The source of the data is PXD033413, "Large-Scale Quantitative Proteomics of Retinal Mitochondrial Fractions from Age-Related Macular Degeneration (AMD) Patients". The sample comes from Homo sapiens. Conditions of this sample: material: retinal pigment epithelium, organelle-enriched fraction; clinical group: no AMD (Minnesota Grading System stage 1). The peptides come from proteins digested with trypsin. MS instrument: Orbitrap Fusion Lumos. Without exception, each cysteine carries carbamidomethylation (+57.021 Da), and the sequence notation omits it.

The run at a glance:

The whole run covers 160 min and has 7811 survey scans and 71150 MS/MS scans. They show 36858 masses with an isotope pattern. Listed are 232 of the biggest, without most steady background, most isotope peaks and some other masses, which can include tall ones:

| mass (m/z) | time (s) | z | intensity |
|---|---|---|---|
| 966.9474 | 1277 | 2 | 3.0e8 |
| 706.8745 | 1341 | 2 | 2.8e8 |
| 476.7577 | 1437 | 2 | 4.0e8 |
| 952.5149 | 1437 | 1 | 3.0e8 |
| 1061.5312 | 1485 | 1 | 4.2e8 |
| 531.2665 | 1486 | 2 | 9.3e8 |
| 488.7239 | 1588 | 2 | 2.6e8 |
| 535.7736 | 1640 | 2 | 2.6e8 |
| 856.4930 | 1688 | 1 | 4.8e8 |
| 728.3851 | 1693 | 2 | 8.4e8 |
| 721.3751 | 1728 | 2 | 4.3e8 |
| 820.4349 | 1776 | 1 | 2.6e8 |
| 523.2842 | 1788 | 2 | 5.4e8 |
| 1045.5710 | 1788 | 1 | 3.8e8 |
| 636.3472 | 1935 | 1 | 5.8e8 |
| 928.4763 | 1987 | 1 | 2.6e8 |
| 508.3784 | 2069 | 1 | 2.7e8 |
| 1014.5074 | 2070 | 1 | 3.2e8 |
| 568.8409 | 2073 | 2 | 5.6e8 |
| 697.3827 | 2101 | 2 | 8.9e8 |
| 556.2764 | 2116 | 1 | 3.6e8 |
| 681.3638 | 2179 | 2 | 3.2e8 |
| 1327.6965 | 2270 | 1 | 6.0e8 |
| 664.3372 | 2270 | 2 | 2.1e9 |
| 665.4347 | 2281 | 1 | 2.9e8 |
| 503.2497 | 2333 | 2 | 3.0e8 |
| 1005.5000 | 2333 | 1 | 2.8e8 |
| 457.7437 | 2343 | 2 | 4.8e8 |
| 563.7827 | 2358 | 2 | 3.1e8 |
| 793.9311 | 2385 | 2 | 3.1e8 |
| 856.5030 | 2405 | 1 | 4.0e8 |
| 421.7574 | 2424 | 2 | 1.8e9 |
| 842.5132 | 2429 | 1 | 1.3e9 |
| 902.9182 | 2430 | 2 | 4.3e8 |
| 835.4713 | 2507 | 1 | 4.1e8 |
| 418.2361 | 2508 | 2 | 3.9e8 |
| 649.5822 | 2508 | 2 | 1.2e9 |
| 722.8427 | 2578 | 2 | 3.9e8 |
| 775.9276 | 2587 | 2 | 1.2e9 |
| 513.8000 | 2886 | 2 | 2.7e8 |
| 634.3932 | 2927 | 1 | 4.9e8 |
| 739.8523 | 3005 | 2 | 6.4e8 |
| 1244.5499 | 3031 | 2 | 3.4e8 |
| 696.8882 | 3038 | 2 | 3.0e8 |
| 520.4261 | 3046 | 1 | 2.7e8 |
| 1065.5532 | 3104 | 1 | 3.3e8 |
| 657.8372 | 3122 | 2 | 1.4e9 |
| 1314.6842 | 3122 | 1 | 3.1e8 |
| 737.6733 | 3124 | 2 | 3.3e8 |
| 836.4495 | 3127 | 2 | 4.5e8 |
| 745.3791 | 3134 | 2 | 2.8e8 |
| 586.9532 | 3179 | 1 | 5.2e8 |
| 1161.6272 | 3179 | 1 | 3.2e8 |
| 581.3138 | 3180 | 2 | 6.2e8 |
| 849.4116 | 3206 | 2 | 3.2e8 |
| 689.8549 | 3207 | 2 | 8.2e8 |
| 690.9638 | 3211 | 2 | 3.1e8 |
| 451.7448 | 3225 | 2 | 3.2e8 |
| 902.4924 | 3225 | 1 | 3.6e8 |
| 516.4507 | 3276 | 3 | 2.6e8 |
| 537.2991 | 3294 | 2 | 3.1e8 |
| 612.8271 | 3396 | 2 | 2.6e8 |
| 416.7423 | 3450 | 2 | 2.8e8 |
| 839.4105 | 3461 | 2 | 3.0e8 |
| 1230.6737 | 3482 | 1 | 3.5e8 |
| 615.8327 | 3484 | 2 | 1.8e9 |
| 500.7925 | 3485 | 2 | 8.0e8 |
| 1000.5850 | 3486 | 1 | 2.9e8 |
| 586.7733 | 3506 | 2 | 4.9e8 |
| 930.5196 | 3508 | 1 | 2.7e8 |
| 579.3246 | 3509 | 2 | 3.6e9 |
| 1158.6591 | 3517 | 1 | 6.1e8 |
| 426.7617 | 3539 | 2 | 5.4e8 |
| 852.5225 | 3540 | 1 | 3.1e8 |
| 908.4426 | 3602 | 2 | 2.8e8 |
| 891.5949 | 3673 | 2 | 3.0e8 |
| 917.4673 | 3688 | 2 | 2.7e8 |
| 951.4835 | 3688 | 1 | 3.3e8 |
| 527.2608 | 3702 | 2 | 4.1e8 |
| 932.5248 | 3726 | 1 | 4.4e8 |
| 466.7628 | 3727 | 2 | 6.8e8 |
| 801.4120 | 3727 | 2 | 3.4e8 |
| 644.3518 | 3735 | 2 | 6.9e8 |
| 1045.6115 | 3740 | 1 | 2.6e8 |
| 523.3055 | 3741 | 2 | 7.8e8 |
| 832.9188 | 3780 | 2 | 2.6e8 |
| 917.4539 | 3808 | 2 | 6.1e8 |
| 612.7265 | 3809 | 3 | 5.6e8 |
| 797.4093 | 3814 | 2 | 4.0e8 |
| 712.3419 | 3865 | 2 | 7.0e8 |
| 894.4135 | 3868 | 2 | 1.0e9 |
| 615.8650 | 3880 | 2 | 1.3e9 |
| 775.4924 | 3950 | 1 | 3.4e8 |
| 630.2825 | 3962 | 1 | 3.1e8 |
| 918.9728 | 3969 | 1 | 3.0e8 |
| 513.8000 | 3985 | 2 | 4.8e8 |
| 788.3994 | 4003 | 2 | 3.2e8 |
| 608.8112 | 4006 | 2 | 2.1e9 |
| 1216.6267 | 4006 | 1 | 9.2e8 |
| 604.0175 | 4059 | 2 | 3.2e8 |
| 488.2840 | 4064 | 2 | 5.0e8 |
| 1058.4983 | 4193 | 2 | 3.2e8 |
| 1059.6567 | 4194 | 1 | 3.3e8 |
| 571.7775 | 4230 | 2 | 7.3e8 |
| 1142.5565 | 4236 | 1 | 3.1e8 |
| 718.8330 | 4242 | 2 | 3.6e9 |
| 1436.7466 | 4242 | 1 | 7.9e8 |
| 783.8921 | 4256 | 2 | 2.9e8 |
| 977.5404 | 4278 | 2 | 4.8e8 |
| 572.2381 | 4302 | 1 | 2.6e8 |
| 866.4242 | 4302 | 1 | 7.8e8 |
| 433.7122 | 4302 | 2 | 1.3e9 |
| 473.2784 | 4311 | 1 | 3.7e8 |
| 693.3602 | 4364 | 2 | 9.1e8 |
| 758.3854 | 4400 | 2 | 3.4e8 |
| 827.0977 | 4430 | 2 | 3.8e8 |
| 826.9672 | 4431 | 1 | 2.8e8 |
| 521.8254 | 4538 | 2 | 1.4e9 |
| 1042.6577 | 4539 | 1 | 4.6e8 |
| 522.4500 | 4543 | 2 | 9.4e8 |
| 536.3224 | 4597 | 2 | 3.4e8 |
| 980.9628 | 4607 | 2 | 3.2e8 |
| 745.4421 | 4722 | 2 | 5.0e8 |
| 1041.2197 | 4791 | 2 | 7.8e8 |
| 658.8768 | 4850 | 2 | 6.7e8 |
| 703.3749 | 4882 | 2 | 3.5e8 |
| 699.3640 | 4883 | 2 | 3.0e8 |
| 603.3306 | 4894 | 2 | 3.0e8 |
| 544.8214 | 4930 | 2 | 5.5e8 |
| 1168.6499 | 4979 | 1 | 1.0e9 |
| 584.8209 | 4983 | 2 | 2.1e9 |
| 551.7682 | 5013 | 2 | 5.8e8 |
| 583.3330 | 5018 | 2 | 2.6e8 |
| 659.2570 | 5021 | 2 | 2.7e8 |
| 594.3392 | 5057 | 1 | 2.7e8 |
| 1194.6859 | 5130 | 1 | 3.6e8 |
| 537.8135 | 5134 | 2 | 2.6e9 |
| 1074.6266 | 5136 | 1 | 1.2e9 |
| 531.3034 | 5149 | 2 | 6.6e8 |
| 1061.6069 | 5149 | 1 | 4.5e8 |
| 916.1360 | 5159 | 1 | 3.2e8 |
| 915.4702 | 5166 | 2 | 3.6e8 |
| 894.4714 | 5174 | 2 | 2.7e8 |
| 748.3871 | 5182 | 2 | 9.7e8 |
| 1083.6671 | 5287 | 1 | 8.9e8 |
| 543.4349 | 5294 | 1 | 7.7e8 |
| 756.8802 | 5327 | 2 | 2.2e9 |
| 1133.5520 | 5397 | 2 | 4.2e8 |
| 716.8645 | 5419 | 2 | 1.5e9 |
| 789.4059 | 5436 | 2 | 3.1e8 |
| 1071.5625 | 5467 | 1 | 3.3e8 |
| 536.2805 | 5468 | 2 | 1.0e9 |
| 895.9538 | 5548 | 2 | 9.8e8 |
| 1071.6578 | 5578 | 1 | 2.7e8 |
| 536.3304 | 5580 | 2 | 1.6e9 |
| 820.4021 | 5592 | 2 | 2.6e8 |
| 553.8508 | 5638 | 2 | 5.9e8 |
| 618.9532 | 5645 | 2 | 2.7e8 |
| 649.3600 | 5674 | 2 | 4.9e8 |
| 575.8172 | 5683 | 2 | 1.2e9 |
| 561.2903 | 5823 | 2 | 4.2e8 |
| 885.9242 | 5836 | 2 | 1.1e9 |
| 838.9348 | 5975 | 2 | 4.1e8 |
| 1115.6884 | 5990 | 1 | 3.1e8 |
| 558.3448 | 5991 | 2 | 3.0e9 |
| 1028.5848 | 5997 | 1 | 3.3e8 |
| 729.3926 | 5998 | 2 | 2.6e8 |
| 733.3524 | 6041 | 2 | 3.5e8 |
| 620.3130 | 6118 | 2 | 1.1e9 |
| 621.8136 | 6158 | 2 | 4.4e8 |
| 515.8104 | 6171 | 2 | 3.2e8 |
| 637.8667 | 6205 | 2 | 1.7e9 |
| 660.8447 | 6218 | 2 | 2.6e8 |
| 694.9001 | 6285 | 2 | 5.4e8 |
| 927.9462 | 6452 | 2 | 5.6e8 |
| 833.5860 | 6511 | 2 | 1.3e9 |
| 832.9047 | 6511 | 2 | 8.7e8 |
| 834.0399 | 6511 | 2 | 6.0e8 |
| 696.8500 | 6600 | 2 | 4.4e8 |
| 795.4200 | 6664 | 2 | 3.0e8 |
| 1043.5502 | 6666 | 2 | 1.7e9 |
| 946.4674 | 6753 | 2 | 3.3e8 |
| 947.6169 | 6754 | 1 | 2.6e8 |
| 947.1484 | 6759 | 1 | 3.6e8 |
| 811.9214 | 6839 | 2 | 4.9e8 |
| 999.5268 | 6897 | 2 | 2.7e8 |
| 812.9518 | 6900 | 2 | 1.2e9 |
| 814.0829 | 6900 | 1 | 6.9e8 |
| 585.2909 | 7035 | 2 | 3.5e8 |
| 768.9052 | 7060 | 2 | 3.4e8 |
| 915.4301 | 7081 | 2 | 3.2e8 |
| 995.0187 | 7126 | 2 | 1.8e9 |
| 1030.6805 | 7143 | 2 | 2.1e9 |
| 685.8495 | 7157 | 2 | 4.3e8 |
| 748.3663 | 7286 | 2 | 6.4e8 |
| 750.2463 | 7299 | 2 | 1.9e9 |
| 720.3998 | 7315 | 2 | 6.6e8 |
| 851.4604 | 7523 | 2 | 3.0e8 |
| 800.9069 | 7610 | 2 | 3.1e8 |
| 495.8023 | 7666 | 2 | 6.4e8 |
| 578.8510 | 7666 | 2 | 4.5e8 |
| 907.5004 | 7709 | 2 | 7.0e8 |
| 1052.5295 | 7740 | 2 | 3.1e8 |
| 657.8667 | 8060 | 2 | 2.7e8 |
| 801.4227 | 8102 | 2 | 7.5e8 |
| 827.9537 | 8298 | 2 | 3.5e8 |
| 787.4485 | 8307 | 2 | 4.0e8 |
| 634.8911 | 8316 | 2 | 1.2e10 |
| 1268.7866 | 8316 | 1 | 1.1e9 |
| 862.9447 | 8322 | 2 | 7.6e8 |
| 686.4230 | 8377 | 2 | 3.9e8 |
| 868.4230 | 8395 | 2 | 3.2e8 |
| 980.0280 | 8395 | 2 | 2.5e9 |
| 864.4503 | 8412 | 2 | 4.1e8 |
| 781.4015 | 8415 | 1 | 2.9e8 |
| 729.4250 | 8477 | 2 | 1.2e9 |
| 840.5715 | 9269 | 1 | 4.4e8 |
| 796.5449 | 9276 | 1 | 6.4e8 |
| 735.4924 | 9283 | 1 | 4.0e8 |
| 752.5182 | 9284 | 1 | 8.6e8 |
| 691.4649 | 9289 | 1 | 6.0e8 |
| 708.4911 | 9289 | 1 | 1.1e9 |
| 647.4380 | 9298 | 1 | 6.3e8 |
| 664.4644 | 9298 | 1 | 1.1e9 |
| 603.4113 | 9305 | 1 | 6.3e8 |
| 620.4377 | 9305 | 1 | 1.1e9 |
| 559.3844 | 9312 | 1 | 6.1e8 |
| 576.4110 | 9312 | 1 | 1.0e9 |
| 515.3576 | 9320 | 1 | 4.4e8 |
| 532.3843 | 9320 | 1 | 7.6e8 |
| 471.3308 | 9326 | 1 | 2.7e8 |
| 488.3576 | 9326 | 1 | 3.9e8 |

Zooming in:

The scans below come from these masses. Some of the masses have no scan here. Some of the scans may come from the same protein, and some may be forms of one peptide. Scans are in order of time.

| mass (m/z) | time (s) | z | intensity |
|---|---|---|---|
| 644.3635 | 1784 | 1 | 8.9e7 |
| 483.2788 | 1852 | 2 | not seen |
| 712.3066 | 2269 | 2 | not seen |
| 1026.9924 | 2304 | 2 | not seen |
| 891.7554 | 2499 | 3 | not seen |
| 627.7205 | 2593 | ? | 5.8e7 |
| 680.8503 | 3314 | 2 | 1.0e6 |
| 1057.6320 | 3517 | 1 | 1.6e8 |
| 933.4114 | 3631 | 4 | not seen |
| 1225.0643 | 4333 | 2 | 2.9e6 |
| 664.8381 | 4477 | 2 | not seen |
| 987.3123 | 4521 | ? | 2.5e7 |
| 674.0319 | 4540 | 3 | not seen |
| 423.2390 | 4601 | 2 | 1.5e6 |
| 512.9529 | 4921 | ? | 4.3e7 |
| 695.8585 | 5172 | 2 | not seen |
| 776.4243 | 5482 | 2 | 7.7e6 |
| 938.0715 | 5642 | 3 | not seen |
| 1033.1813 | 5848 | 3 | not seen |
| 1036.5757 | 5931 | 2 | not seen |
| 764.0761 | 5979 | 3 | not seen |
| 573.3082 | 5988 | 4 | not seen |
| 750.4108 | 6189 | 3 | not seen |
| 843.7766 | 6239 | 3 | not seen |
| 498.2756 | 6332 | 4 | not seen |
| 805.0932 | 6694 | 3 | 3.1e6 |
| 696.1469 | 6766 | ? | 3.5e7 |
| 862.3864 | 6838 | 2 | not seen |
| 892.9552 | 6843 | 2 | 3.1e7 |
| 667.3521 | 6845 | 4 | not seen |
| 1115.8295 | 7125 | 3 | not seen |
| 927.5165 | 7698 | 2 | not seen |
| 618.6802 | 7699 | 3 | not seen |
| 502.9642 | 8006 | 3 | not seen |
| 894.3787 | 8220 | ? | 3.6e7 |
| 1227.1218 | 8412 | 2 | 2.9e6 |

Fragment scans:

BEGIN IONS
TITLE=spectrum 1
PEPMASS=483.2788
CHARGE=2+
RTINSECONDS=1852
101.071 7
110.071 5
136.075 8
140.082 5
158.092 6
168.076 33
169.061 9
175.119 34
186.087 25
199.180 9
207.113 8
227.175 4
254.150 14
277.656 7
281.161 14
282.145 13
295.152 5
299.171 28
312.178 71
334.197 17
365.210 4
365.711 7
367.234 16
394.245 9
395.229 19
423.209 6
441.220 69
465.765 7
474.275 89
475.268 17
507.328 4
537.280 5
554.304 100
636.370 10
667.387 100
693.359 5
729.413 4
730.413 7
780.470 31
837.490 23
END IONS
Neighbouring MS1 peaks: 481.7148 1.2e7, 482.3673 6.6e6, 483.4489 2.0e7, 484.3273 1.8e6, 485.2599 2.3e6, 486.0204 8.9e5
Ranked matches:
1) QGILLEHR [secure, 99%]
Peak assignments: 554.304 (y(4)), 667.387 (y(5)), 474.275 (precursor-18^2+), 312.178 (y(2)), 441.220 (y(3)), 175.119 (y(1)), 168.076 (b(2)-18), 780.470 (y(6)), 299.171 (b(3)), 186.087 (b(2)), 837.490 (y(7)), 395.229 (b(4)-17), 334.197 (y(5)^2+), 281.161 (b(3)-18), 282.145 (b(3)-17), 636.370 (b(6)-18), 169.061 (b(2)-17), 394.245 (b(4)-18), 199.180 (internal IL-28), 101.071 (a(1)), 277.656 (y(4)^2+), 423.209 (y(3)-18), 158.092 (a(2)), 110.071 (imm. H), 295.152 (y(2)-17), 537.280 (y(4)-17), 227.175 (internal IL), 507.328 (b(5)-18)

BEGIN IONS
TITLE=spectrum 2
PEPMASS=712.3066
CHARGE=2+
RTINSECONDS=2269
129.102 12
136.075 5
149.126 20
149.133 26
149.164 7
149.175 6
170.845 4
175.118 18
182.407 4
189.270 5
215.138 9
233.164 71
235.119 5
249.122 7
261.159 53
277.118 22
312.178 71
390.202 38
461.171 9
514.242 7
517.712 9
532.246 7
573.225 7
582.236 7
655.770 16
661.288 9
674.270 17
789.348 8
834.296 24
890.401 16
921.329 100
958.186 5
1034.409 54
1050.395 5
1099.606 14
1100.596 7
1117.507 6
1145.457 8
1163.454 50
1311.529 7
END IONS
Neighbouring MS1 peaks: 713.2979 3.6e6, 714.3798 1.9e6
Ranked matches:
1) IFEISCCSDHR [secure, 99%]
Peak assignments: 921.329 (y(7)), 233.164 (a(2)), 312.178 (y(2)), 1034.409 (y(8)), 261.159 (b(2)), 1163.454 (y(9)), 390.202 (b(3)), 834.296 (y(6)), 277.118 (internal FE), 175.118 (y(1)), 674.270 (y(5)), 655.770 (y(10)^2+), 461.171 (y(7)^2+), 517.712 (y(8)^2+), 1145.457 (y(9)-18), 249.122 (internal FE-28), 573.225 (y(9)-18^2+), 582.236 (y(9)^2+), 514.242 (y(4))

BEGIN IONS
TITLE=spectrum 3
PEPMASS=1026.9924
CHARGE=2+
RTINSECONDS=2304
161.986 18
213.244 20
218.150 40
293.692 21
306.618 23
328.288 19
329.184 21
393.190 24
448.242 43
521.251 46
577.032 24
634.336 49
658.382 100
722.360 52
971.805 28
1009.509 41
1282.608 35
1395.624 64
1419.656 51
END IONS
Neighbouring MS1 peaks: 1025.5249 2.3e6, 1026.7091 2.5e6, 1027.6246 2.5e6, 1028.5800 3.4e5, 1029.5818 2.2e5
Ranked matches:
1) PSHAQLHSDYMQPLTEAK [probable, 90%]
Peak assignments: 658.382 (y(6)), 1395.624 (b(12)), 1419.656 (y(12)), 634.336 (b(6)), 521.251 (b(5)), 448.242 (y(4)), 218.150 (y(2)), 1282.608 (y(11)), 393.190 (b(4)), 329.184 (y(3)-18)

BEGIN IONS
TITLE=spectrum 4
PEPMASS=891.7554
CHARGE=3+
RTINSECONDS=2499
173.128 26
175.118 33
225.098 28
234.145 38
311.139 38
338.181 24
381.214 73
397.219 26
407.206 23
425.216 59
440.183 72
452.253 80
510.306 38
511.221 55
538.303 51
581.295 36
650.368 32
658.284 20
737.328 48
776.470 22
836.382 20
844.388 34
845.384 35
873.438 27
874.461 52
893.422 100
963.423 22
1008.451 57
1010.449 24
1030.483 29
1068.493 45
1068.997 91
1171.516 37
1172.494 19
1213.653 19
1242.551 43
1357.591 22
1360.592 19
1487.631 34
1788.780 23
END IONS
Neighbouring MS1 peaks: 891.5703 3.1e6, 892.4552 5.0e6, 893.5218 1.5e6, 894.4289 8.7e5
Ranked matches:
1) SLSHLPLHSSKEDAYDGVTSENMR [secure, 99%]
Peak assignments: 893.422 (y(8)), 1068.997 (y(19)^2+ isotope), 425.216 (b(4)), 1008.451 (y(9)), 538.303 (b(5)), 737.328 (y(6)), 1068.493 (y(19)^2+), 1242.551 (y(11)), 510.306 (a(5)), 1171.516 (y(10)), 175.118 (y(1)), 650.368 (internal PLHSSK), 397.219 (a(4)), 173.128 (a(2)), 1788.780 (y(16)), 407.206 (b(4)-18), 1357.591 (y(12)), 963.423 (y(17)^2+)

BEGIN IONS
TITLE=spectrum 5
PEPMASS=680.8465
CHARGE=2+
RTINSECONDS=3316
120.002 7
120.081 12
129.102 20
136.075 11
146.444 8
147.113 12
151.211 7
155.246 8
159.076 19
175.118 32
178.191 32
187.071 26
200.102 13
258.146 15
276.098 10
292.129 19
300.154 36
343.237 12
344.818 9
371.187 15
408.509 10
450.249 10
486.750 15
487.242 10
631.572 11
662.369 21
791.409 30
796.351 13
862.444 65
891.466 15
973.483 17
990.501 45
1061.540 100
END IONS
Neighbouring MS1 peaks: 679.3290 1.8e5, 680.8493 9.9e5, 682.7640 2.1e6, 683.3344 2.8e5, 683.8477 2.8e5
Ranked matches:
1) DAIAQAEMDLKR [secure, 99%]
Peak assignments: 1061.540 (y(9)), 862.444 (y(7)), 990.501 (y(8)), 300.154 (b(3)), 175.118 (y(1)), 791.409 (y(6)), 187.071 (b(2)), 662.369 (y(5)), 159.076 (a(2)), 973.483 (y(8)-17), 486.750 (y(8)-18^2+), 200.102 (internal AQ), 487.242 (y(8)-17^2+)

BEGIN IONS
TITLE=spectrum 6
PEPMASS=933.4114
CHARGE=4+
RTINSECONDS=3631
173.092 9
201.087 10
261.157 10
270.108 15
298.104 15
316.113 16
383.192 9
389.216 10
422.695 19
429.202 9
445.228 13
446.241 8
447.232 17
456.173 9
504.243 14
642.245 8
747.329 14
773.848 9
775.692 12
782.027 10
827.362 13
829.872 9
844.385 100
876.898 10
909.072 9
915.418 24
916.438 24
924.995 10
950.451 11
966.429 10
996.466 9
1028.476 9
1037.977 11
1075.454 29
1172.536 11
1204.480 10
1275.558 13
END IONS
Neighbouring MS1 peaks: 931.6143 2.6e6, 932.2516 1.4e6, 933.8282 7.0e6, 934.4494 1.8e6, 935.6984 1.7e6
Ranked matches:
1) EADLVTTHELGHNFGAEHDPDGLAECAPNEDQGGK [probable, 90%]
Peak assignments: 844.385 (y(8)), 1075.454 (y(10)), 915.418 (y(9)), 422.695 (y(8)^2+), 316.113 (b(3)), 270.108 (internal PDG), 298.104 (b(3)-18), 747.329 (y(7)), 504.243 (y(5)), 827.362 (y(8)-17), 201.087 (b(2)), 261.157 (y(3)), 389.216 (y(4)), 1204.480 (y(11)), 456.173 (internal PNED), 429.202 (b(4)), 383.192 (internal PDGL), 1028.476 (b(19)-18^2+), 173.092 (a(2)), 996.466 (b(9))

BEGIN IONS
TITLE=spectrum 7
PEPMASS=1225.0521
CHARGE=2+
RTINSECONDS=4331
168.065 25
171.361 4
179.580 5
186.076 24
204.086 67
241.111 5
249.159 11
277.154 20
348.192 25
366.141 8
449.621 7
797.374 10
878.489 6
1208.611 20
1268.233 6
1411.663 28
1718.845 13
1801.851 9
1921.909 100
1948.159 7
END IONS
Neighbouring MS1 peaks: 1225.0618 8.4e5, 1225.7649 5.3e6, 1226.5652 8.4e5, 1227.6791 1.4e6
Ranked matches:
1) IYAYPSN(+730.26)ITSETGFR [probable, 90%]
Peak assignments: 1921.909 (Y1), 204.086 (oxonium HexNAc), 348.192 (b(3)), 168.065 (oxonium HexNAc-2H2O), 186.076 (oxonium HexNAc-H2O), 1208.611 (y(11)), 277.154 (b(2)), 1718.845 (Y0), 249.159 (a(2)), 797.374 (y(7)), 366.141 (oxonium HexHexNAc)

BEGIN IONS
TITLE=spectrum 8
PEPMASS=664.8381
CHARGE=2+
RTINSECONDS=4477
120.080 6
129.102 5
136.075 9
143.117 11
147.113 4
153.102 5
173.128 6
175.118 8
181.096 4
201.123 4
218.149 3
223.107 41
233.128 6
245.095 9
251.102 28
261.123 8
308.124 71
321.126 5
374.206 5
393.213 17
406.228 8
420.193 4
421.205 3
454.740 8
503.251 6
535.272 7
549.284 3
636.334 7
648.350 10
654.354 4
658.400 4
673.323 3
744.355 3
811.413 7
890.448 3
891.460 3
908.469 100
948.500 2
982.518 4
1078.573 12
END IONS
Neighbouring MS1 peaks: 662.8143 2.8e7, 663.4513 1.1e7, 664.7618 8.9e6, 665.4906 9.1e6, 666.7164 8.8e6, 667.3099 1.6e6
Ranked matches:
1) SYGIPYIETSAK [secure, 99%]
Peak assignments: 908.469 (y(8)), 308.124 (b(3)), 223.107 (a(2)), 251.102 (b(2)), 393.213 (a(4)), 1078.573 (y(10)), 648.350 (y(6)), 136.075 (imm. Y), 406.228 (y(4)), 261.123 (internal PY), 454.740 (y(8)^2+), 535.272 (y(5)), 811.413 (y(7)), 233.128 (internal PY-28), 503.251 (internal PYIE), 129.102 (y(1)-18), 374.206 (internal IPY), 201.123 (y(2)-17), 147.113 (y(1)), 421.205 (b(4)), 218.149 (y(2)), 890.448 (y(8)-18)

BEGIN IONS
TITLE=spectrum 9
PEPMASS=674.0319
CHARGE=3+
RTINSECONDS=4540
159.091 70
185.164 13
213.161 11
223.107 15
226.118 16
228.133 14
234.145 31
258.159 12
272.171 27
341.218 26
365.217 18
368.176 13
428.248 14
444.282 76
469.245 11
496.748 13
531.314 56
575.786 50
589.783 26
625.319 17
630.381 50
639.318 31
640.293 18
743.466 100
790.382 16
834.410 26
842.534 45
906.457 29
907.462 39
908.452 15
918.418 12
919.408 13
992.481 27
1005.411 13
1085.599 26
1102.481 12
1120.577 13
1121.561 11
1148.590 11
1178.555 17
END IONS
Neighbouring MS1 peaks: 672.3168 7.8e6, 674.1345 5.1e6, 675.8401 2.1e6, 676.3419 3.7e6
Ranked matches:
1) GGPEKHEVTGWVLVSPLSK [secure, 99%]
Peak assignments: 743.466 (y(7)), 444.282 (y(4)), 159.091 (imm. W), 531.314 (y(5)), 630.381 (y(6)), 842.534 (y(8)), 234.145 (y(2)), 639.318 (b(12)^2+), 992.481 (b(10)), 834.410 (b(8)), 589.783 (b(11)^2+), 1178.555 (b(11)), 226.118 (b(5)-18^2+), 496.748 (b(10)^2+), 368.176 (b(7)^2+), 185.164 (internal VL-28), 469.245 (b(5)), 213.161 (internal VL)

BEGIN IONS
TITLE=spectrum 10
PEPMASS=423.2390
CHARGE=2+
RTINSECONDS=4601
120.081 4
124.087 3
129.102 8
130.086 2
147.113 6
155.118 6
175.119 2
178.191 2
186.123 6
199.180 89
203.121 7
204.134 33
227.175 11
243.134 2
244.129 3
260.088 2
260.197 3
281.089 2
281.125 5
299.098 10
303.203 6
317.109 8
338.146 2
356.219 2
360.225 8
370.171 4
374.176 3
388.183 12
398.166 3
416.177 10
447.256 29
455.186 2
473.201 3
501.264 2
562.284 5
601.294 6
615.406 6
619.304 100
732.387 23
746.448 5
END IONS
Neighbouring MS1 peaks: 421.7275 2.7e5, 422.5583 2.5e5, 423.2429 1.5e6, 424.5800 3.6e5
Ranked matches:
1) LIGDSGVGK [uncertain, 45%]
2) ILGDSGVGK [uncertain, 45%]
3) IIGDSGVGK [outside chance, 10%]
Leucine and isoleucine cannot be told apart here.
Peak assignments (top candidate): 619.304 (y(7)), 199.180 (a(2)), 204.134 (y(2)), 447.256 (y(5)), 732.387 (y(8)), 227.175 (b(2)), 129.102 (y(1)-18), 360.225 (y(4)), 317.109 (internal GDSG), 303.203 (y(3)), 186.123 (y(2)-18), 147.113 (y(1)), 601.294 (y(7)-18), 562.284 (y(6)), 244.129 (internal SGV), 260.088 (internal GDS), 130.086 (y(1)-17)

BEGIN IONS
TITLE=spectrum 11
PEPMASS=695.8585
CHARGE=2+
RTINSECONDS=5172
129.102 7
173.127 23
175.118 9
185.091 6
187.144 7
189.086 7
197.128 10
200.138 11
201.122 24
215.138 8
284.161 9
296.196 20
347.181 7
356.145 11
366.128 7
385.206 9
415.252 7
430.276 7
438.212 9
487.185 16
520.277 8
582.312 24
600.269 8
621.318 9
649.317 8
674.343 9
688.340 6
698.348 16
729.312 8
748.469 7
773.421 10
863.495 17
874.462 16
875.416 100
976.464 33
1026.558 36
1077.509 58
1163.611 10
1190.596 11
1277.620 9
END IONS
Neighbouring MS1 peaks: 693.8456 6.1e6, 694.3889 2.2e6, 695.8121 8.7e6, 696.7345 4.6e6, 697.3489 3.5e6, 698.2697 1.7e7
Ranked matches:
1) LSITTPEEMIEK [secure, 99%]
Peak assignments: 875.416 (y(7)), 1077.509 (y(9)), 976.464 (y(8)), 201.122 (b(2)), 173.127 (a(2)), 296.196 (b(3)-18), 487.185 (internal PEEM), 1190.596 (y(10)), 356.145 (internal PEE), 197.128 (internal IT-18), 1277.620 (y(11)), 438.212 (y(7)^2+), 729.312 (internal PEEMIE), 600.269 (internal PEEMI), 215.138 (internal IT), 520.277 (y(4)), 649.317 (y(5)), 415.252 (b(4)), 187.144 (internal IT-28), 129.102 (y(1)-18)

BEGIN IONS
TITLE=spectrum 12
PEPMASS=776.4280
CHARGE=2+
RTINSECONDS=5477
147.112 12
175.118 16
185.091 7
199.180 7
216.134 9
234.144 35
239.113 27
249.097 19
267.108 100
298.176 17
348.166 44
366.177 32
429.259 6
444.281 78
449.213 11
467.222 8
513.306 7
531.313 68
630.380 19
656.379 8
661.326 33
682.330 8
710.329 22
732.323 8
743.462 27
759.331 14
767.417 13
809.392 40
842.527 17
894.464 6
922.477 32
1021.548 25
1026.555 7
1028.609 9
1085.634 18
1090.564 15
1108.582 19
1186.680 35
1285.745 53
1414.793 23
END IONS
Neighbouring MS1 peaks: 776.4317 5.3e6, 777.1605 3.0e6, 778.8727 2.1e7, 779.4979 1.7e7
Compared with scan 9, this peptide measures about 468.23 Da lighter. The peaks in common include scan 9's y(2), y(4), y(5), y(6), y(7) and y(8). Shifted by that mass: that scan's b(8) to 366.177 (b(3) here), b(11) to 710.329 (b(6) here).
Ranked matches:
1) HEVTGWVLVSPLSK [secure, 99%]
Peak assignments: 267.108 (b(2)), 444.281 (y(4)), 531.313 (y(5)), 1285.745 (y(12)), 348.166 (b(3)-18), 809.392 (b(7)), 234.144 (y(2)), 1186.680 (y(11)), 922.477 (b(8)), 366.177 (b(3)), 239.113 (a(2)), 743.462 (y(7)), 1021.548 (b(9)), 1414.793 (y(13)), 710.329 (b(6)), 249.097 (b(2)-18), 630.380 (y(6)), 1108.582 (b(10)), 1085.634 (y(10)), 842.527 (y(8)), 298.176 (internal SPL), 1090.564 (b(10)-18), 767.417 (precursor-18^2+), 147.112 (y(1)), 449.213 (b(4)-18), 1028.609 (y(9)), 216.134 (y(2)-18), 467.222 (b(4)), 682.330 (a(6)), 513.306 (y(5)-18), 185.091 (internal SP)

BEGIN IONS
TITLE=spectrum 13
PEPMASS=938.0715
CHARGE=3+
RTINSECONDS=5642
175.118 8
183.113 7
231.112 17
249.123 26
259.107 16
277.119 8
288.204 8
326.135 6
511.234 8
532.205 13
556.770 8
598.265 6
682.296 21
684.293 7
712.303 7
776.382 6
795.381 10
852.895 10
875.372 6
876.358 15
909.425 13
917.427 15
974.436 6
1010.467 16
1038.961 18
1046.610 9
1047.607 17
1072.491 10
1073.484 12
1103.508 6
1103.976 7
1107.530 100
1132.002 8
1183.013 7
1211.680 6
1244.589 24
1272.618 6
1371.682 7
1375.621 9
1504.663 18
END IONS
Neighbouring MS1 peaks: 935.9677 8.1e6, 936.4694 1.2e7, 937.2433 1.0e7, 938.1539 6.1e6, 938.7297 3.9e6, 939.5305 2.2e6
Ranked matches:
1) EFGDTGEGWETVEMHPAYTEEELR [secure, 99%]
Peak assignments: 1107.530 (y(9)), 249.123 (a(2)), 1244.589 (y(10)), 1504.663 (y(12)), 1038.961 (y(17)^2+), 1010.467 (y(8)), 259.107 (b(2)-18), 917.427 (y(15)^2+), 532.205 (b(5)-18), 852.895 (y(14)^2+), 1375.621 (y(11)), 1132.002 (y(19)^2+), 175.118 (y(1)), 288.204 (y(2)), 277.119 (b(2)), 1103.508 (y(18)^2+), 776.382 (y(6))

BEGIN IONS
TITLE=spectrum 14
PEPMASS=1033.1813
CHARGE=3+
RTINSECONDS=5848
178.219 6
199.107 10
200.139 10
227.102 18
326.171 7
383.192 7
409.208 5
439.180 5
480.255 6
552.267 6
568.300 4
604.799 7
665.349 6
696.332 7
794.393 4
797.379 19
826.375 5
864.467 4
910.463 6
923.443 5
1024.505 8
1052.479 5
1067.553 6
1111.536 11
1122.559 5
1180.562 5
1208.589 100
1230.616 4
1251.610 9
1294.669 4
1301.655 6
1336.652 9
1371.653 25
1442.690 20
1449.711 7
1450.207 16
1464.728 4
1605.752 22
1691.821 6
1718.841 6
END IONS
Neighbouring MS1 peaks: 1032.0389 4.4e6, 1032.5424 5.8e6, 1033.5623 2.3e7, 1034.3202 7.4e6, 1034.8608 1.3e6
Ranked matches:
1) AKPEPDILEEEKIYAYPSNITSETGFR [secure, 99%]
Peak assignments: 1208.589 (y(11)), 1371.653 (y(12)), 1605.752 (y(14)), 1442.690 (y(13)), 797.379 (y(7)), 227.102 (internal PE), 1450.207 (y(25)^2+ isotope), 1111.536 (y(10)), 200.139 (b(2)), 199.107 (internal PE-28), 1251.610 (b(11)), 1336.652 (y(23)^2+), 1024.505 (y(9)), 604.799 (y(11)^2+), 1449.711 (y(25)^2+), 696.332 (y(6)), 326.171 (internal PDI), 910.463 (y(8)), 1718.841 (y(15)), 552.267 (internal PEPDI), 665.349 (internal PEPDIL), 480.255 (y(4)), 409.208 (b(4)-17), 1122.559 (b(10)), 439.180 (internal PEPD), 568.300 (internal PDILE), 1230.616 (y(21)^2+)

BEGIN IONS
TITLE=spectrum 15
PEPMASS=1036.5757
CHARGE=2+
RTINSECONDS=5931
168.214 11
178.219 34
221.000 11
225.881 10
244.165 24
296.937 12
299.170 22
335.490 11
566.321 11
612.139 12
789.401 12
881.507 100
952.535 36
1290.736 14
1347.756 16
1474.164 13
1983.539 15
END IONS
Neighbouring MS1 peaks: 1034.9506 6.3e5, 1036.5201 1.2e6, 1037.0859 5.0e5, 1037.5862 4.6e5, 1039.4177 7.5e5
Ranked matches:
1) ALNIQANGPQIAPPNAILEK [probable, 90%]
Peak assignments: 881.507 (y(8)), 952.535 (y(9)), 299.170 (b(3)), 1347.756 (y(13)), 1290.736 (y(12))

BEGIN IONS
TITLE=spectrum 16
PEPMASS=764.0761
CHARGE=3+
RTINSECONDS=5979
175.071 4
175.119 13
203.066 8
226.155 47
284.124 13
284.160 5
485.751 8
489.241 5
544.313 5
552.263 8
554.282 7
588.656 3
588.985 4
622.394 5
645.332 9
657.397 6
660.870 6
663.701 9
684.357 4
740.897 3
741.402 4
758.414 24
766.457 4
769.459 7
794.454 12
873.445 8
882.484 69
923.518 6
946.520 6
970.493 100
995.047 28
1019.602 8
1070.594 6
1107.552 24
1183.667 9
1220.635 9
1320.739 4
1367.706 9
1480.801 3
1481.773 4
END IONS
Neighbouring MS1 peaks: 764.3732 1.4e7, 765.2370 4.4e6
Ranked matches:
1) DSVPKPSVLFLHPDLGVGGAER [secure, 99%]
Peak assignments: 970.493 (y(10)), 226.155 (internal PK), 995.047 (y(19)^2+), 758.414 (y(8)), 1107.552 (y(11)), 284.124 (b(3)-18), 175.119 (y(1)), 1367.706 (y(13)), 645.332 (y(7)), 1220.635 (y(12)), 1183.667 (b(11)), 663.701 (y(19)^3+), 203.066 (b(2)), 873.445 (y(9)), 485.751 (y(10)^2+), 554.282 (y(11)^2+), 923.518 (b(9)), 657.397 (internal PSVLFL), 946.520 (y(18)^2+), 1070.594 (b(10)), 660.870 (b(12)^2+), 544.313 (internal PSVLF), 284.160 (internal SVP), 622.394 (internal PKPSVL), 489.241 (y(5)), 684.357 (y(13)^2+), 741.402 (y(14)^2+ isotope), 175.071 (a(2)), 1320.739 (b(12)), 1480.801 (y(14)), 740.897 (y(14)^2+)

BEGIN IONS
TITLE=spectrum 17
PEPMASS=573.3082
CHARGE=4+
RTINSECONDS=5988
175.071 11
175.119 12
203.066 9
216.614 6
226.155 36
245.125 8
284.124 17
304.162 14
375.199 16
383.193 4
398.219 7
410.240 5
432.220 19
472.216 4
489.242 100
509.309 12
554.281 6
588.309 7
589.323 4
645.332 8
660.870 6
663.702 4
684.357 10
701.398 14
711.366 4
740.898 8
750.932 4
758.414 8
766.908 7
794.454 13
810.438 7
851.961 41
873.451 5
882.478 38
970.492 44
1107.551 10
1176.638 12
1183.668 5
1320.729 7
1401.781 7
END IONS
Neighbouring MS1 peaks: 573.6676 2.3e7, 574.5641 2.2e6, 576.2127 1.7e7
The same neutral mass as scan 16, in a different charge state and at about the same time. Shared peaks include scan 16's y(7), y(8), y(10), y(11), y(11)^2+, y(13)^2+, y(14)^2+ and y(19)^3+.
Ranked matches:
1) DSVPKPSVLFLHPDLGVGGAER [secure, 99%]
Peak assignments: 489.242 (y(5)), 970.492 (y(10)), 851.961 (b(16)^2+), 882.478 (y(17)^2+), 226.155 (internal PK), 432.220 (y(4)), 284.124 (b(3)-18), 375.199 (y(3)), 304.162 (y(2)), 175.119 (y(1)), 509.309 (internal PKPSV), 175.071 (a(2)), 1107.551 (y(11)), 684.357 (y(13)^2+), 203.066 (b(2)), 245.125 (y(5)^2+), 740.898 (y(14)^2+), 758.414 (y(8)), 645.332 (y(7)), 1320.729 (b(12)), 766.908 (b(14)^2+), 588.309 (y(6)), 398.219 (internal FLH), 810.438 (b(8)), 554.281 (y(11)^2+), 660.870 (b(12)^2+), 216.614 (y(4)^2+), 1183.668 (b(11)), 410.240 (internal PKPS), 383.193 (internal PDLG), 663.702 (y(19)^3+), 711.366 (b(7)), 472.216 (y(5)-17)

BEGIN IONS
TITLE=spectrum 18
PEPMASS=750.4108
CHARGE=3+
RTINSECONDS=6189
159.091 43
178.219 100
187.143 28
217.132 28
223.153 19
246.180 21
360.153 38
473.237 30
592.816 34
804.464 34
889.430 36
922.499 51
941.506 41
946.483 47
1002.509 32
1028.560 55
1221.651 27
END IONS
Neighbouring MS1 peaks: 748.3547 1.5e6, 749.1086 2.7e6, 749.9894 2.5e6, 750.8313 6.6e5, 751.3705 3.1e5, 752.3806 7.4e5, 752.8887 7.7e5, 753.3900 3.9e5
Ranked matches:
1) AAGVGDRPVVWISHSMGGLLVK [probable, 90%]
Peak assignments: 1028.560 (y(10)), 922.499 (b(10)), 159.091 (imm. W), 941.506 (y(9)), 889.430 (b(18)^2+), 804.464 (y(8)), 1002.509 (b(20)^2+), 1221.651 (b(12)), 246.180 (y(2))

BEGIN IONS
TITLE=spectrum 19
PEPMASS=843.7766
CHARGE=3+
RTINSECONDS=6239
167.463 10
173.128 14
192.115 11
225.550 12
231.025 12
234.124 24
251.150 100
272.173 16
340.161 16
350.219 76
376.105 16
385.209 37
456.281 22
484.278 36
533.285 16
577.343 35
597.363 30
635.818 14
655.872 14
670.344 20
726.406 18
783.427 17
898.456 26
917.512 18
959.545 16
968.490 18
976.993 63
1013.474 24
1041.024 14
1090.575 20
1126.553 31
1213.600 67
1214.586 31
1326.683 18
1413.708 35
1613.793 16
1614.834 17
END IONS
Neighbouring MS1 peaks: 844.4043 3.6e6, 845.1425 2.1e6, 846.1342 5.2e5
Ranked matches:
1) LHVVGAPGGQSLSLSLDDLHNFPR [secure, 99%]
Peak assignments: 251.150 (b(2)), 350.219 (b(3)), 1213.600 (y(10)), 976.993 (y(18)^2+), 577.343 (b(6)), 1413.708 (y(12)), 1126.553 (y(9)), 898.456 (y(7)), 1013.474 (y(8)), 670.344 (y(5)), 1090.575 (y(21)^2+), 1326.683 (y(11)), 968.490 (y(18)-17^2+), 783.427 (y(6)), 1614.834 (b(17)-17), 340.161 (internal PGGQ), 272.173 (y(2)), 533.285 (y(4)), 1041.024 (y(20)^2+)

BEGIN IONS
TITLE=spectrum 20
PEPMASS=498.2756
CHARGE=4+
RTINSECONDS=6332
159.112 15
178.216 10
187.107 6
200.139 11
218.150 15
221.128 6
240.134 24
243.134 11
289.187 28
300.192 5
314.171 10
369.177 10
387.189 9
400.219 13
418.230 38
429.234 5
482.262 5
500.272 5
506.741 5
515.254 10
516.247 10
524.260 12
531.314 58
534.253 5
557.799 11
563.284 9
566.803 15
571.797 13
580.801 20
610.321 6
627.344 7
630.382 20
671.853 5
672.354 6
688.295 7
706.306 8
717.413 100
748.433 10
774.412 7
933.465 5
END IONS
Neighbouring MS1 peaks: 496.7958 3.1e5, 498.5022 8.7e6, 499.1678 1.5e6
Ranked matches:
1) EKEFGDKVNLLSVLEAAK [secure, 99%]
Peak assignments: 717.413 (y(7)), 531.314 (y(5)), 418.230 (y(4)), 289.187 (y(3)), 240.134 (b(2)-18), 630.382 (y(6)), 580.801 (b(10)^2+), 218.150 (y(2)), 159.112 (internal SV-28), 571.797 (b(10)-18^2+), 400.219 (y(4)-18), 524.260 (b(9)^2+), 200.139 (y(2)-18), 243.134 (internal LE), 369.177 (b(3)-18), 515.254 (b(9)-18^2+), 314.171 (internal LEA), 516.247 (b(4)-18), 387.189 (b(3)), 706.306 (b(6)), 688.295 (b(6)-18), 187.107 (internal SV), 672.354 (b(12)-18^2+ isotope), 933.465 (b(8)), 300.192 (internal LSV), 429.234 (internal SVLE), 671.853 (b(12)-18^2+), 534.253 (b(4))

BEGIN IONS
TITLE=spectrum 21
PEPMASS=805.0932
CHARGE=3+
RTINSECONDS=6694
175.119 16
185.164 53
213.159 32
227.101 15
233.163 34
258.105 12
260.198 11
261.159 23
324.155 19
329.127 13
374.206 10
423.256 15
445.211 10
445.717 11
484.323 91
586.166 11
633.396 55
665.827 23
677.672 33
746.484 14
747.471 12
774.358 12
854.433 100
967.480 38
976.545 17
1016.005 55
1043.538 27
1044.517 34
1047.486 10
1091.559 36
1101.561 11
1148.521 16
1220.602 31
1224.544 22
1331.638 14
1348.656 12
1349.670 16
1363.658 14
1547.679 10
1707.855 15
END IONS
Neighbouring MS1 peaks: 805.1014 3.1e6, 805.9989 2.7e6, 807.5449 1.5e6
Ranked matches:
1) LVLGPPEPPFSHVCQVGDPVLR [probable, 90%]
Peak assignments: 854.433 (y(15)^2+), 484.323 (y(4)), 1016.005 (y(18)^2+), 185.164 (a(2)), 967.480 (y(17)^2+), 1044.517 (y(19)^2+), 213.159 (b(2)), 324.155 (internal PPE), 1349.670 (y(12)-17), 175.119 (y(1)), 1707.855 (y(15)), 227.101 (internal PE)

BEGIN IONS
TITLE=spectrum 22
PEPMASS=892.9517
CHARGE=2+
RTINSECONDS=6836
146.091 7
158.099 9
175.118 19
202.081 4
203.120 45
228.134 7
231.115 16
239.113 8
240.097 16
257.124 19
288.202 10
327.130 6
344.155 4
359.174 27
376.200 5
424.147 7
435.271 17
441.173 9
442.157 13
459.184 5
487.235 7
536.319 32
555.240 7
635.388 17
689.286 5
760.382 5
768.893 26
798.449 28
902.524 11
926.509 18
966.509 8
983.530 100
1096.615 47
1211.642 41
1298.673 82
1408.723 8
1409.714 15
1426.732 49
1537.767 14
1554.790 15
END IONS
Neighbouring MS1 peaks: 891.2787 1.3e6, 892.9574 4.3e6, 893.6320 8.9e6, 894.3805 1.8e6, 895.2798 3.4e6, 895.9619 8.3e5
Ranked matches:
1) MVQQSDLGQYVTFLR [secure, 99%]
Peak assignments: 983.530 (y(8)), 1298.673 (y(11)), 1426.732 (y(12)), 1096.615 (y(9)), 203.120 (a(2)), 1211.642 (y(10)), 536.319 (y(4)), 798.449 (y(6)), 359.174 (b(3)), 768.893 (y(13)-18^2+), 257.124 (internal QQ), 175.118 (y(1)), 926.509 (y(7)), 435.271 (y(3)), 635.388 (y(5)), 231.115 (b(2)), 1554.790 (y(13)), 1409.714 (y(12)-17), 1537.767 (y(13)-17), 288.202 (y(2)), 966.509 (y(8)-17), 1408.723 (y(12)-18), 228.134 (internal VQ), 487.235 (b(4)), 459.184 (internal QQSD), 689.286 (b(6)), 344.155 (internal QQS)

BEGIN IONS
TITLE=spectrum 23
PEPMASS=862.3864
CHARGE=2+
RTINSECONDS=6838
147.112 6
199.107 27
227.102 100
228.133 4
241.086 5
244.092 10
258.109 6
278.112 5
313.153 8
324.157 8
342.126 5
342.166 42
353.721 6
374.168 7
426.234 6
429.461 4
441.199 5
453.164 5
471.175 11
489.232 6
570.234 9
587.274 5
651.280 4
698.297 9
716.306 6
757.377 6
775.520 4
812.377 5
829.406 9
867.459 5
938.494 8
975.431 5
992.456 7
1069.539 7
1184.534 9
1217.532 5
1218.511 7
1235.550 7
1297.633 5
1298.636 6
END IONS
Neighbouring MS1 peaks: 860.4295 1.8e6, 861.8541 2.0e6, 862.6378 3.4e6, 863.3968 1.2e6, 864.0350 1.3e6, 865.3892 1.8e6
Ranked matches:
1) QETEVELYNEFPEP [secure, 99%]
Peak assignments: 227.102 (y(2)-18), 342.166 (y(3)), 471.175 (b(4)-17), 244.092 (internal NE), 698.297 (b(6)-18), 570.234 (b(5)-17), 829.406 (b(7)), 324.157 (y(3)-18), 1218.511 (b(10)-17), 992.456 (b(8)), 1235.550 (b(10)), 489.232 (y(4)), 716.306 (b(6)), 258.109 (b(2)), 342.126 (b(3)-17), 241.086 (b(2)-17), 812.377 (b(7)-17), 975.431 (b(8)-17), 1217.532 (b(10)-18), 587.274 (b(5)), 278.112 (internal YN)

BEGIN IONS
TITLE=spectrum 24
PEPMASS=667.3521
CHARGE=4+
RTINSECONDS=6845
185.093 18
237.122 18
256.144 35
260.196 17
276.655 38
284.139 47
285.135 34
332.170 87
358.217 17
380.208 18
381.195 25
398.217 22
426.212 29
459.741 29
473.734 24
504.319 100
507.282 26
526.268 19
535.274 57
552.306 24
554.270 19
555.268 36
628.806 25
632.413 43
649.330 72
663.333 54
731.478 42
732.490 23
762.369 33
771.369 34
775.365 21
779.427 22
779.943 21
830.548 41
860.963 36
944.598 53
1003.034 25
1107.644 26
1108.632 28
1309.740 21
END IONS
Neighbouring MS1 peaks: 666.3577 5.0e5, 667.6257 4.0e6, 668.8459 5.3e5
Ranked matches:
1) HFIHQPWYFTTTYNVVKPFLK [secure, 99%]
Peak assignments: 504.319 (y(4)), 332.170 (b(5)^2+), 535.274 (b(4)), 663.333 (b(5)), 944.598 (y(8)), 284.139 (internal PW), 632.413 (y(5)), 731.478 (y(6)), 830.548 (y(7)), 555.268 (b(8)^2+), 860.963 (y(14)^2+), 256.144 (internal PW-28), 771.369 (b(12)-18^2+), 285.135 (b(2)), 507.282 (a(4)), 1107.644 (y(9)), 628.806 (b(9)^2+), 473.734 (b(7)^2+), 779.427 (y(13)^2+), 398.217 (b(3)), 1309.740 (y(11)), 380.208 (b(3)-18), 260.196 (y(2))

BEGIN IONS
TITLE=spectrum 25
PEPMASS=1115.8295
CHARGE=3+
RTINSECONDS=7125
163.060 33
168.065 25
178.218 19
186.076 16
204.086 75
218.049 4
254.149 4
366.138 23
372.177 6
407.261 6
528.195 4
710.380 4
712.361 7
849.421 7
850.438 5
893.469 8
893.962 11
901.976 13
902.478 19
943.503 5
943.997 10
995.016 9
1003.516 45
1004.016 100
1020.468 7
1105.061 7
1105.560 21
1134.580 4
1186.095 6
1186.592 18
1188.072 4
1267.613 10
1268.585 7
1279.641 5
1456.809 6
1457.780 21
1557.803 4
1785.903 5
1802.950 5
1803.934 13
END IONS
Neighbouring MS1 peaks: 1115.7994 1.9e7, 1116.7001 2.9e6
Ranked matches:
1) LSALDNLLN(+1540.53)HSSMFLK picked at isotope +2 [probable, 90%]
Peak assignments: 1004.016 (Y1^2+ isotope), 204.086 (oxonium HexNAc), 1003.516 (Y1^2+), 168.065 (oxonium HexNAc-2H2O), 366.138 (oxonium HexHexNAc), 1105.560 (Y2^2+ isotope), 902.478 (Y0^2+ isotope), 1186.592 (Y3^2+ isotope), 186.076 (oxonium HexNAc-H2O), 901.976 (Y0^2+), 712.361 (y(6)), 849.421 (y(7)), 1105.061 (Y2^2+), 407.261 (y(3)), 1186.095 (Y3^2+), 1802.950 (Y0), 254.149 (b(3)-18), 528.195 (oxonium Hex2HexNAc), 710.380 (b(7)-17)

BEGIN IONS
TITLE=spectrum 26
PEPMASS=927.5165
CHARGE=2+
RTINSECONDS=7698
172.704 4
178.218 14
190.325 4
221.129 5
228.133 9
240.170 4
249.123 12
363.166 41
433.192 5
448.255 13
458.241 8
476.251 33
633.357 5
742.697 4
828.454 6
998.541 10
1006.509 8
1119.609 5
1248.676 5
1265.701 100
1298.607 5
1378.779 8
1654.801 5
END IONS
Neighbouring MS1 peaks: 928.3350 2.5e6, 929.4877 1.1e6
Ranked matches:
1) TFNLIPAVGLNVHSMLK [probable, 90%]
Peak assignments: 1265.701 (y(12)), 363.166 (b(3)), 476.251 (b(4)), 448.255 (a(4)), 249.123 (b(2)), 998.541 (y(9)), 228.133 (internal NL), 458.241 (b(4)-18), 1378.779 (y(13)), 221.129 (a(2)), 633.357 (y(12)^2+), 1248.676 (y(12)-17)

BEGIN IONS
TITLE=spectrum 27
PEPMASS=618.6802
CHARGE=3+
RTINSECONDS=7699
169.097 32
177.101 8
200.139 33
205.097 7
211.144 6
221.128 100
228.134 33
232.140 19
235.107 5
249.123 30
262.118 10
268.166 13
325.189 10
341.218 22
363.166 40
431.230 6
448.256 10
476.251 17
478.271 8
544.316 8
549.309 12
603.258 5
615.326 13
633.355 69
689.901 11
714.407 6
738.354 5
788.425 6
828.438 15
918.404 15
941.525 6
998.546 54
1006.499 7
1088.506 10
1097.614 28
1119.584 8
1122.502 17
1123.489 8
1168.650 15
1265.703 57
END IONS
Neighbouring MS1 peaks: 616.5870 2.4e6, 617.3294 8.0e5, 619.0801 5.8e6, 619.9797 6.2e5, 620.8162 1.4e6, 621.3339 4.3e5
Same neutral mass as scan 26, at another charge and at about the same time. Recurring here: scan 26's b(2), b(3), b(4), y(9), y(12) and y(12)^2+.
Ranked matches:
1) TFNLIPAVGLNVHSMLK [secure, 99%]
Peak assignments: 221.128 (a(2)), 633.355 (y(12)^2+), 1265.703 (y(12)), 998.546 (y(9)), 363.166 (b(3)), 228.134 (internal NL), 200.139 (internal NL-28), 169.097 (internal PA), 249.123 (b(2)), 1097.614 (y(10)), 341.218 (internal NLI), 476.251 (b(4)), 828.438 (y(7)), 1168.650 (y(11)), 268.166 (internal PAV), 615.326 (y(5)), 549.309 (y(10)^2+), 689.901 (y(13)^2+), 262.118 (internal FN), 325.189 (internal PAVG), 448.256 (a(4)), 478.271 (y(4)), 941.525 (y(8)), 211.144 (internal IP)

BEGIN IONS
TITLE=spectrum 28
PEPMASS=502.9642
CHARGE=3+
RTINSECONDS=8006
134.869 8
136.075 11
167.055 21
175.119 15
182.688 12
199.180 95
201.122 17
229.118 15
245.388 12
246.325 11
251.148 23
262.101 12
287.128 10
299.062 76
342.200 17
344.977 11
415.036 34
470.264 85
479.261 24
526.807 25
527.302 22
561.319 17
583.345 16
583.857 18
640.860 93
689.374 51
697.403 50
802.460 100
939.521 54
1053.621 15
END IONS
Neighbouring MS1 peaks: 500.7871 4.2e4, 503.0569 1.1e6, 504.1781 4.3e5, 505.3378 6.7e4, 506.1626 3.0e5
Ranked matches:
1) LLDLLHLQLICR [secure, 99%]
Peak assignments: 802.460 (y(6)), 199.180 (a(2)), 640.860 (y(10)^2+), 470.264 (y(7)^2+), 939.521 (y(7)), 689.374 (y(5)), 697.403 (y(11)^2+), 526.807 (y(8)^2+), 479.261 (internal DLLH), 251.148 (internal LH), 342.200 (b(3)), 561.319 (y(4)), 201.122 (internal LD-28), 583.345 (y(9)^2+), 229.118 (internal LD), 175.119 (y(1))

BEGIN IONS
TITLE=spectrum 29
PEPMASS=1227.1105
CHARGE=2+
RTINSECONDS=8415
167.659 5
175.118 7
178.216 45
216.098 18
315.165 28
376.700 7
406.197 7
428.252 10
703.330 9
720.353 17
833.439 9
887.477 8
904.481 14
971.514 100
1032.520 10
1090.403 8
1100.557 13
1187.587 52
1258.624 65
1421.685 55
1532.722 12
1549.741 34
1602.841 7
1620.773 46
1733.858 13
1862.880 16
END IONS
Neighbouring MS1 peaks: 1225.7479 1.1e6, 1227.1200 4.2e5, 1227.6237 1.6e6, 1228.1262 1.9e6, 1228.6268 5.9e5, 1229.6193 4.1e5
Ranked matches:
1) TNVLYELAQYASEPSEQELLR [secure, 99%]
Peak assignments: 971.514 (y(8)), 1258.624 (y(11)), 1421.685 (y(12)), 1187.587 (y(10)), 1620.773 (y(14)), 1549.741 (y(13)), 315.165 (b(3)), 216.098 (b(2)), 720.353 (b(6)), 904.481 (b(8)), 1100.557 (y(9)), 1733.858 (y(15)), 1532.722 (y(13)-17), 428.252 (b(4)), 1032.520 (b(9)), 703.330 (b(6)-17), 833.439 (b(7)), 406.197 (internal LYE), 175.118 (y(1))

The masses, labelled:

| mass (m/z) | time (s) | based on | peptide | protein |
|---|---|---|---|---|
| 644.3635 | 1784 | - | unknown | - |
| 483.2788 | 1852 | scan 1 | QGILLEHR | PRXL2A |
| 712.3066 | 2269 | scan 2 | IFEISCCSDHR | SIAE |
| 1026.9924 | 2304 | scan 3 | PSHAQLHSDYMQPLTEAK | XPNPEP3 |
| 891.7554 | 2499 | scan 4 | SLSHLPLHSSKEDAYDGVTSENMR | TMEM106B |
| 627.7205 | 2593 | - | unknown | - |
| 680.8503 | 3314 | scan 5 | DAIAQAEMDLKR | MCU |
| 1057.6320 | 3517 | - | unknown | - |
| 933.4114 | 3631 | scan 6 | EADLVTTHELGHNFGAEHDPDGLAECAPNEDQGGK | ADAM17 |
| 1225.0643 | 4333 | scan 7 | IYAYPSN(+730.26)ITSETGFR | TMEM192 |
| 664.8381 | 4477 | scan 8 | SYGIPYIETSAK | HRAS |
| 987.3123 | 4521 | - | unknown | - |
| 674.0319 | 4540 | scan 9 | GGPEKHEVTGWVLVSPLSK | IGFBP7 |
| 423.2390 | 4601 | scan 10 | LIGDSGVGK (I or L uncertain) | RAB7A (or a close relative) |
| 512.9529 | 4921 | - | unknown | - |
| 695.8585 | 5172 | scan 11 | LSITTPEEMIEK | CXADR |
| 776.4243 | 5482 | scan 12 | HEVTGWVLVSPLSK | IGFBP7 |
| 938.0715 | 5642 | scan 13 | EFGDTGEGWETVEMHPAYTEEELR | NUCB1 |
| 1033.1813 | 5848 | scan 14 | AKPEPDILEEEKIYAYPSNITSETGFR | TMEM192 |
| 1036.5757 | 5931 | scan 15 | ALNIQANGPQIAPPNAILEK | CERS6 |
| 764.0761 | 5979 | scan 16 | DSVPKPSVLFLHPDLGVGGAER | ALG2 |
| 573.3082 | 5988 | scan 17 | DSVPKPSVLFLHPDLGVGGAER | ALG2 |
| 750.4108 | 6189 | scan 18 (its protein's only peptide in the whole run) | AAGVGDRPVVWISHSMGGLLVK | SERAC1 (rests on one peptide) |
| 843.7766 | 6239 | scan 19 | LHVVGAPGGQSLSLSLDDLHNFPR | SUOX |
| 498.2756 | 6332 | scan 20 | EKEFGDKVNLLSVLEAAK | PRXL2A |
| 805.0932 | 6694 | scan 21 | LVLGPPEPPFSHVCQVGDPVLR | PDF |
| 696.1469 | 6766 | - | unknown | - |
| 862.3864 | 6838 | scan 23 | QETEVELYNEFPEP | RAB7A |
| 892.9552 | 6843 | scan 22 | MVQQSDLGQYVTFLR | ALG2 |
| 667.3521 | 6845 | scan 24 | HFIHQPWYFTTTYNVVKPFLK | RLBP1 |
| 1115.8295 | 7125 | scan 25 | LSALDNLLN(+1540.53)HSSMFLK picked at isotope +2 | HYOU1 |
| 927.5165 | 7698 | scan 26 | TFNLIPAVGLNVHSMLK | MRPL4 |
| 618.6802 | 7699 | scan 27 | TFNLIPAVGLNVHSMLK | MRPL4 |
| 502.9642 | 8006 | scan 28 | LLDLLHLQLICR | SPTA1 |
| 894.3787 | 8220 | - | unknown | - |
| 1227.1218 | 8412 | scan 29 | TNVLYELAQYASEPSEQELLR | POR |

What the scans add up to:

- Scans 1 and 20: 2 peptides of Peroxiredoxin-like 2A (PRXL2A, Q9BRX8). These scans cover residues 192-217 of its 229 residues.
- Scans 7 and 14: 2 peptides of Transmembrane protein 192 (TMEM192, Q8IY95). These scans cover residues 200-226 of its 271 residues.
- Scans 9 and 12: 2 peptides of Insulin-like growth factor-binding protein 7 (IGFBP7, Q16270). These scans cover residues 222-240 of its 282 residues.
- Scans 10 and 23: 2 peptides of Ras-related protein Rab-7a (RAB7A, P51149). These scans cover residues 13-21 and 176-189 of its 207 residues. 1 of the peptides could also come from a close relative.
- Scans 16, 17 and 22: 2 peptides of Alpha-1,3/1,6-mannosyltransferase ALG2 (ALG2, Q9H553). These scans cover residues 10-31 and 287-301 of its 416 residues.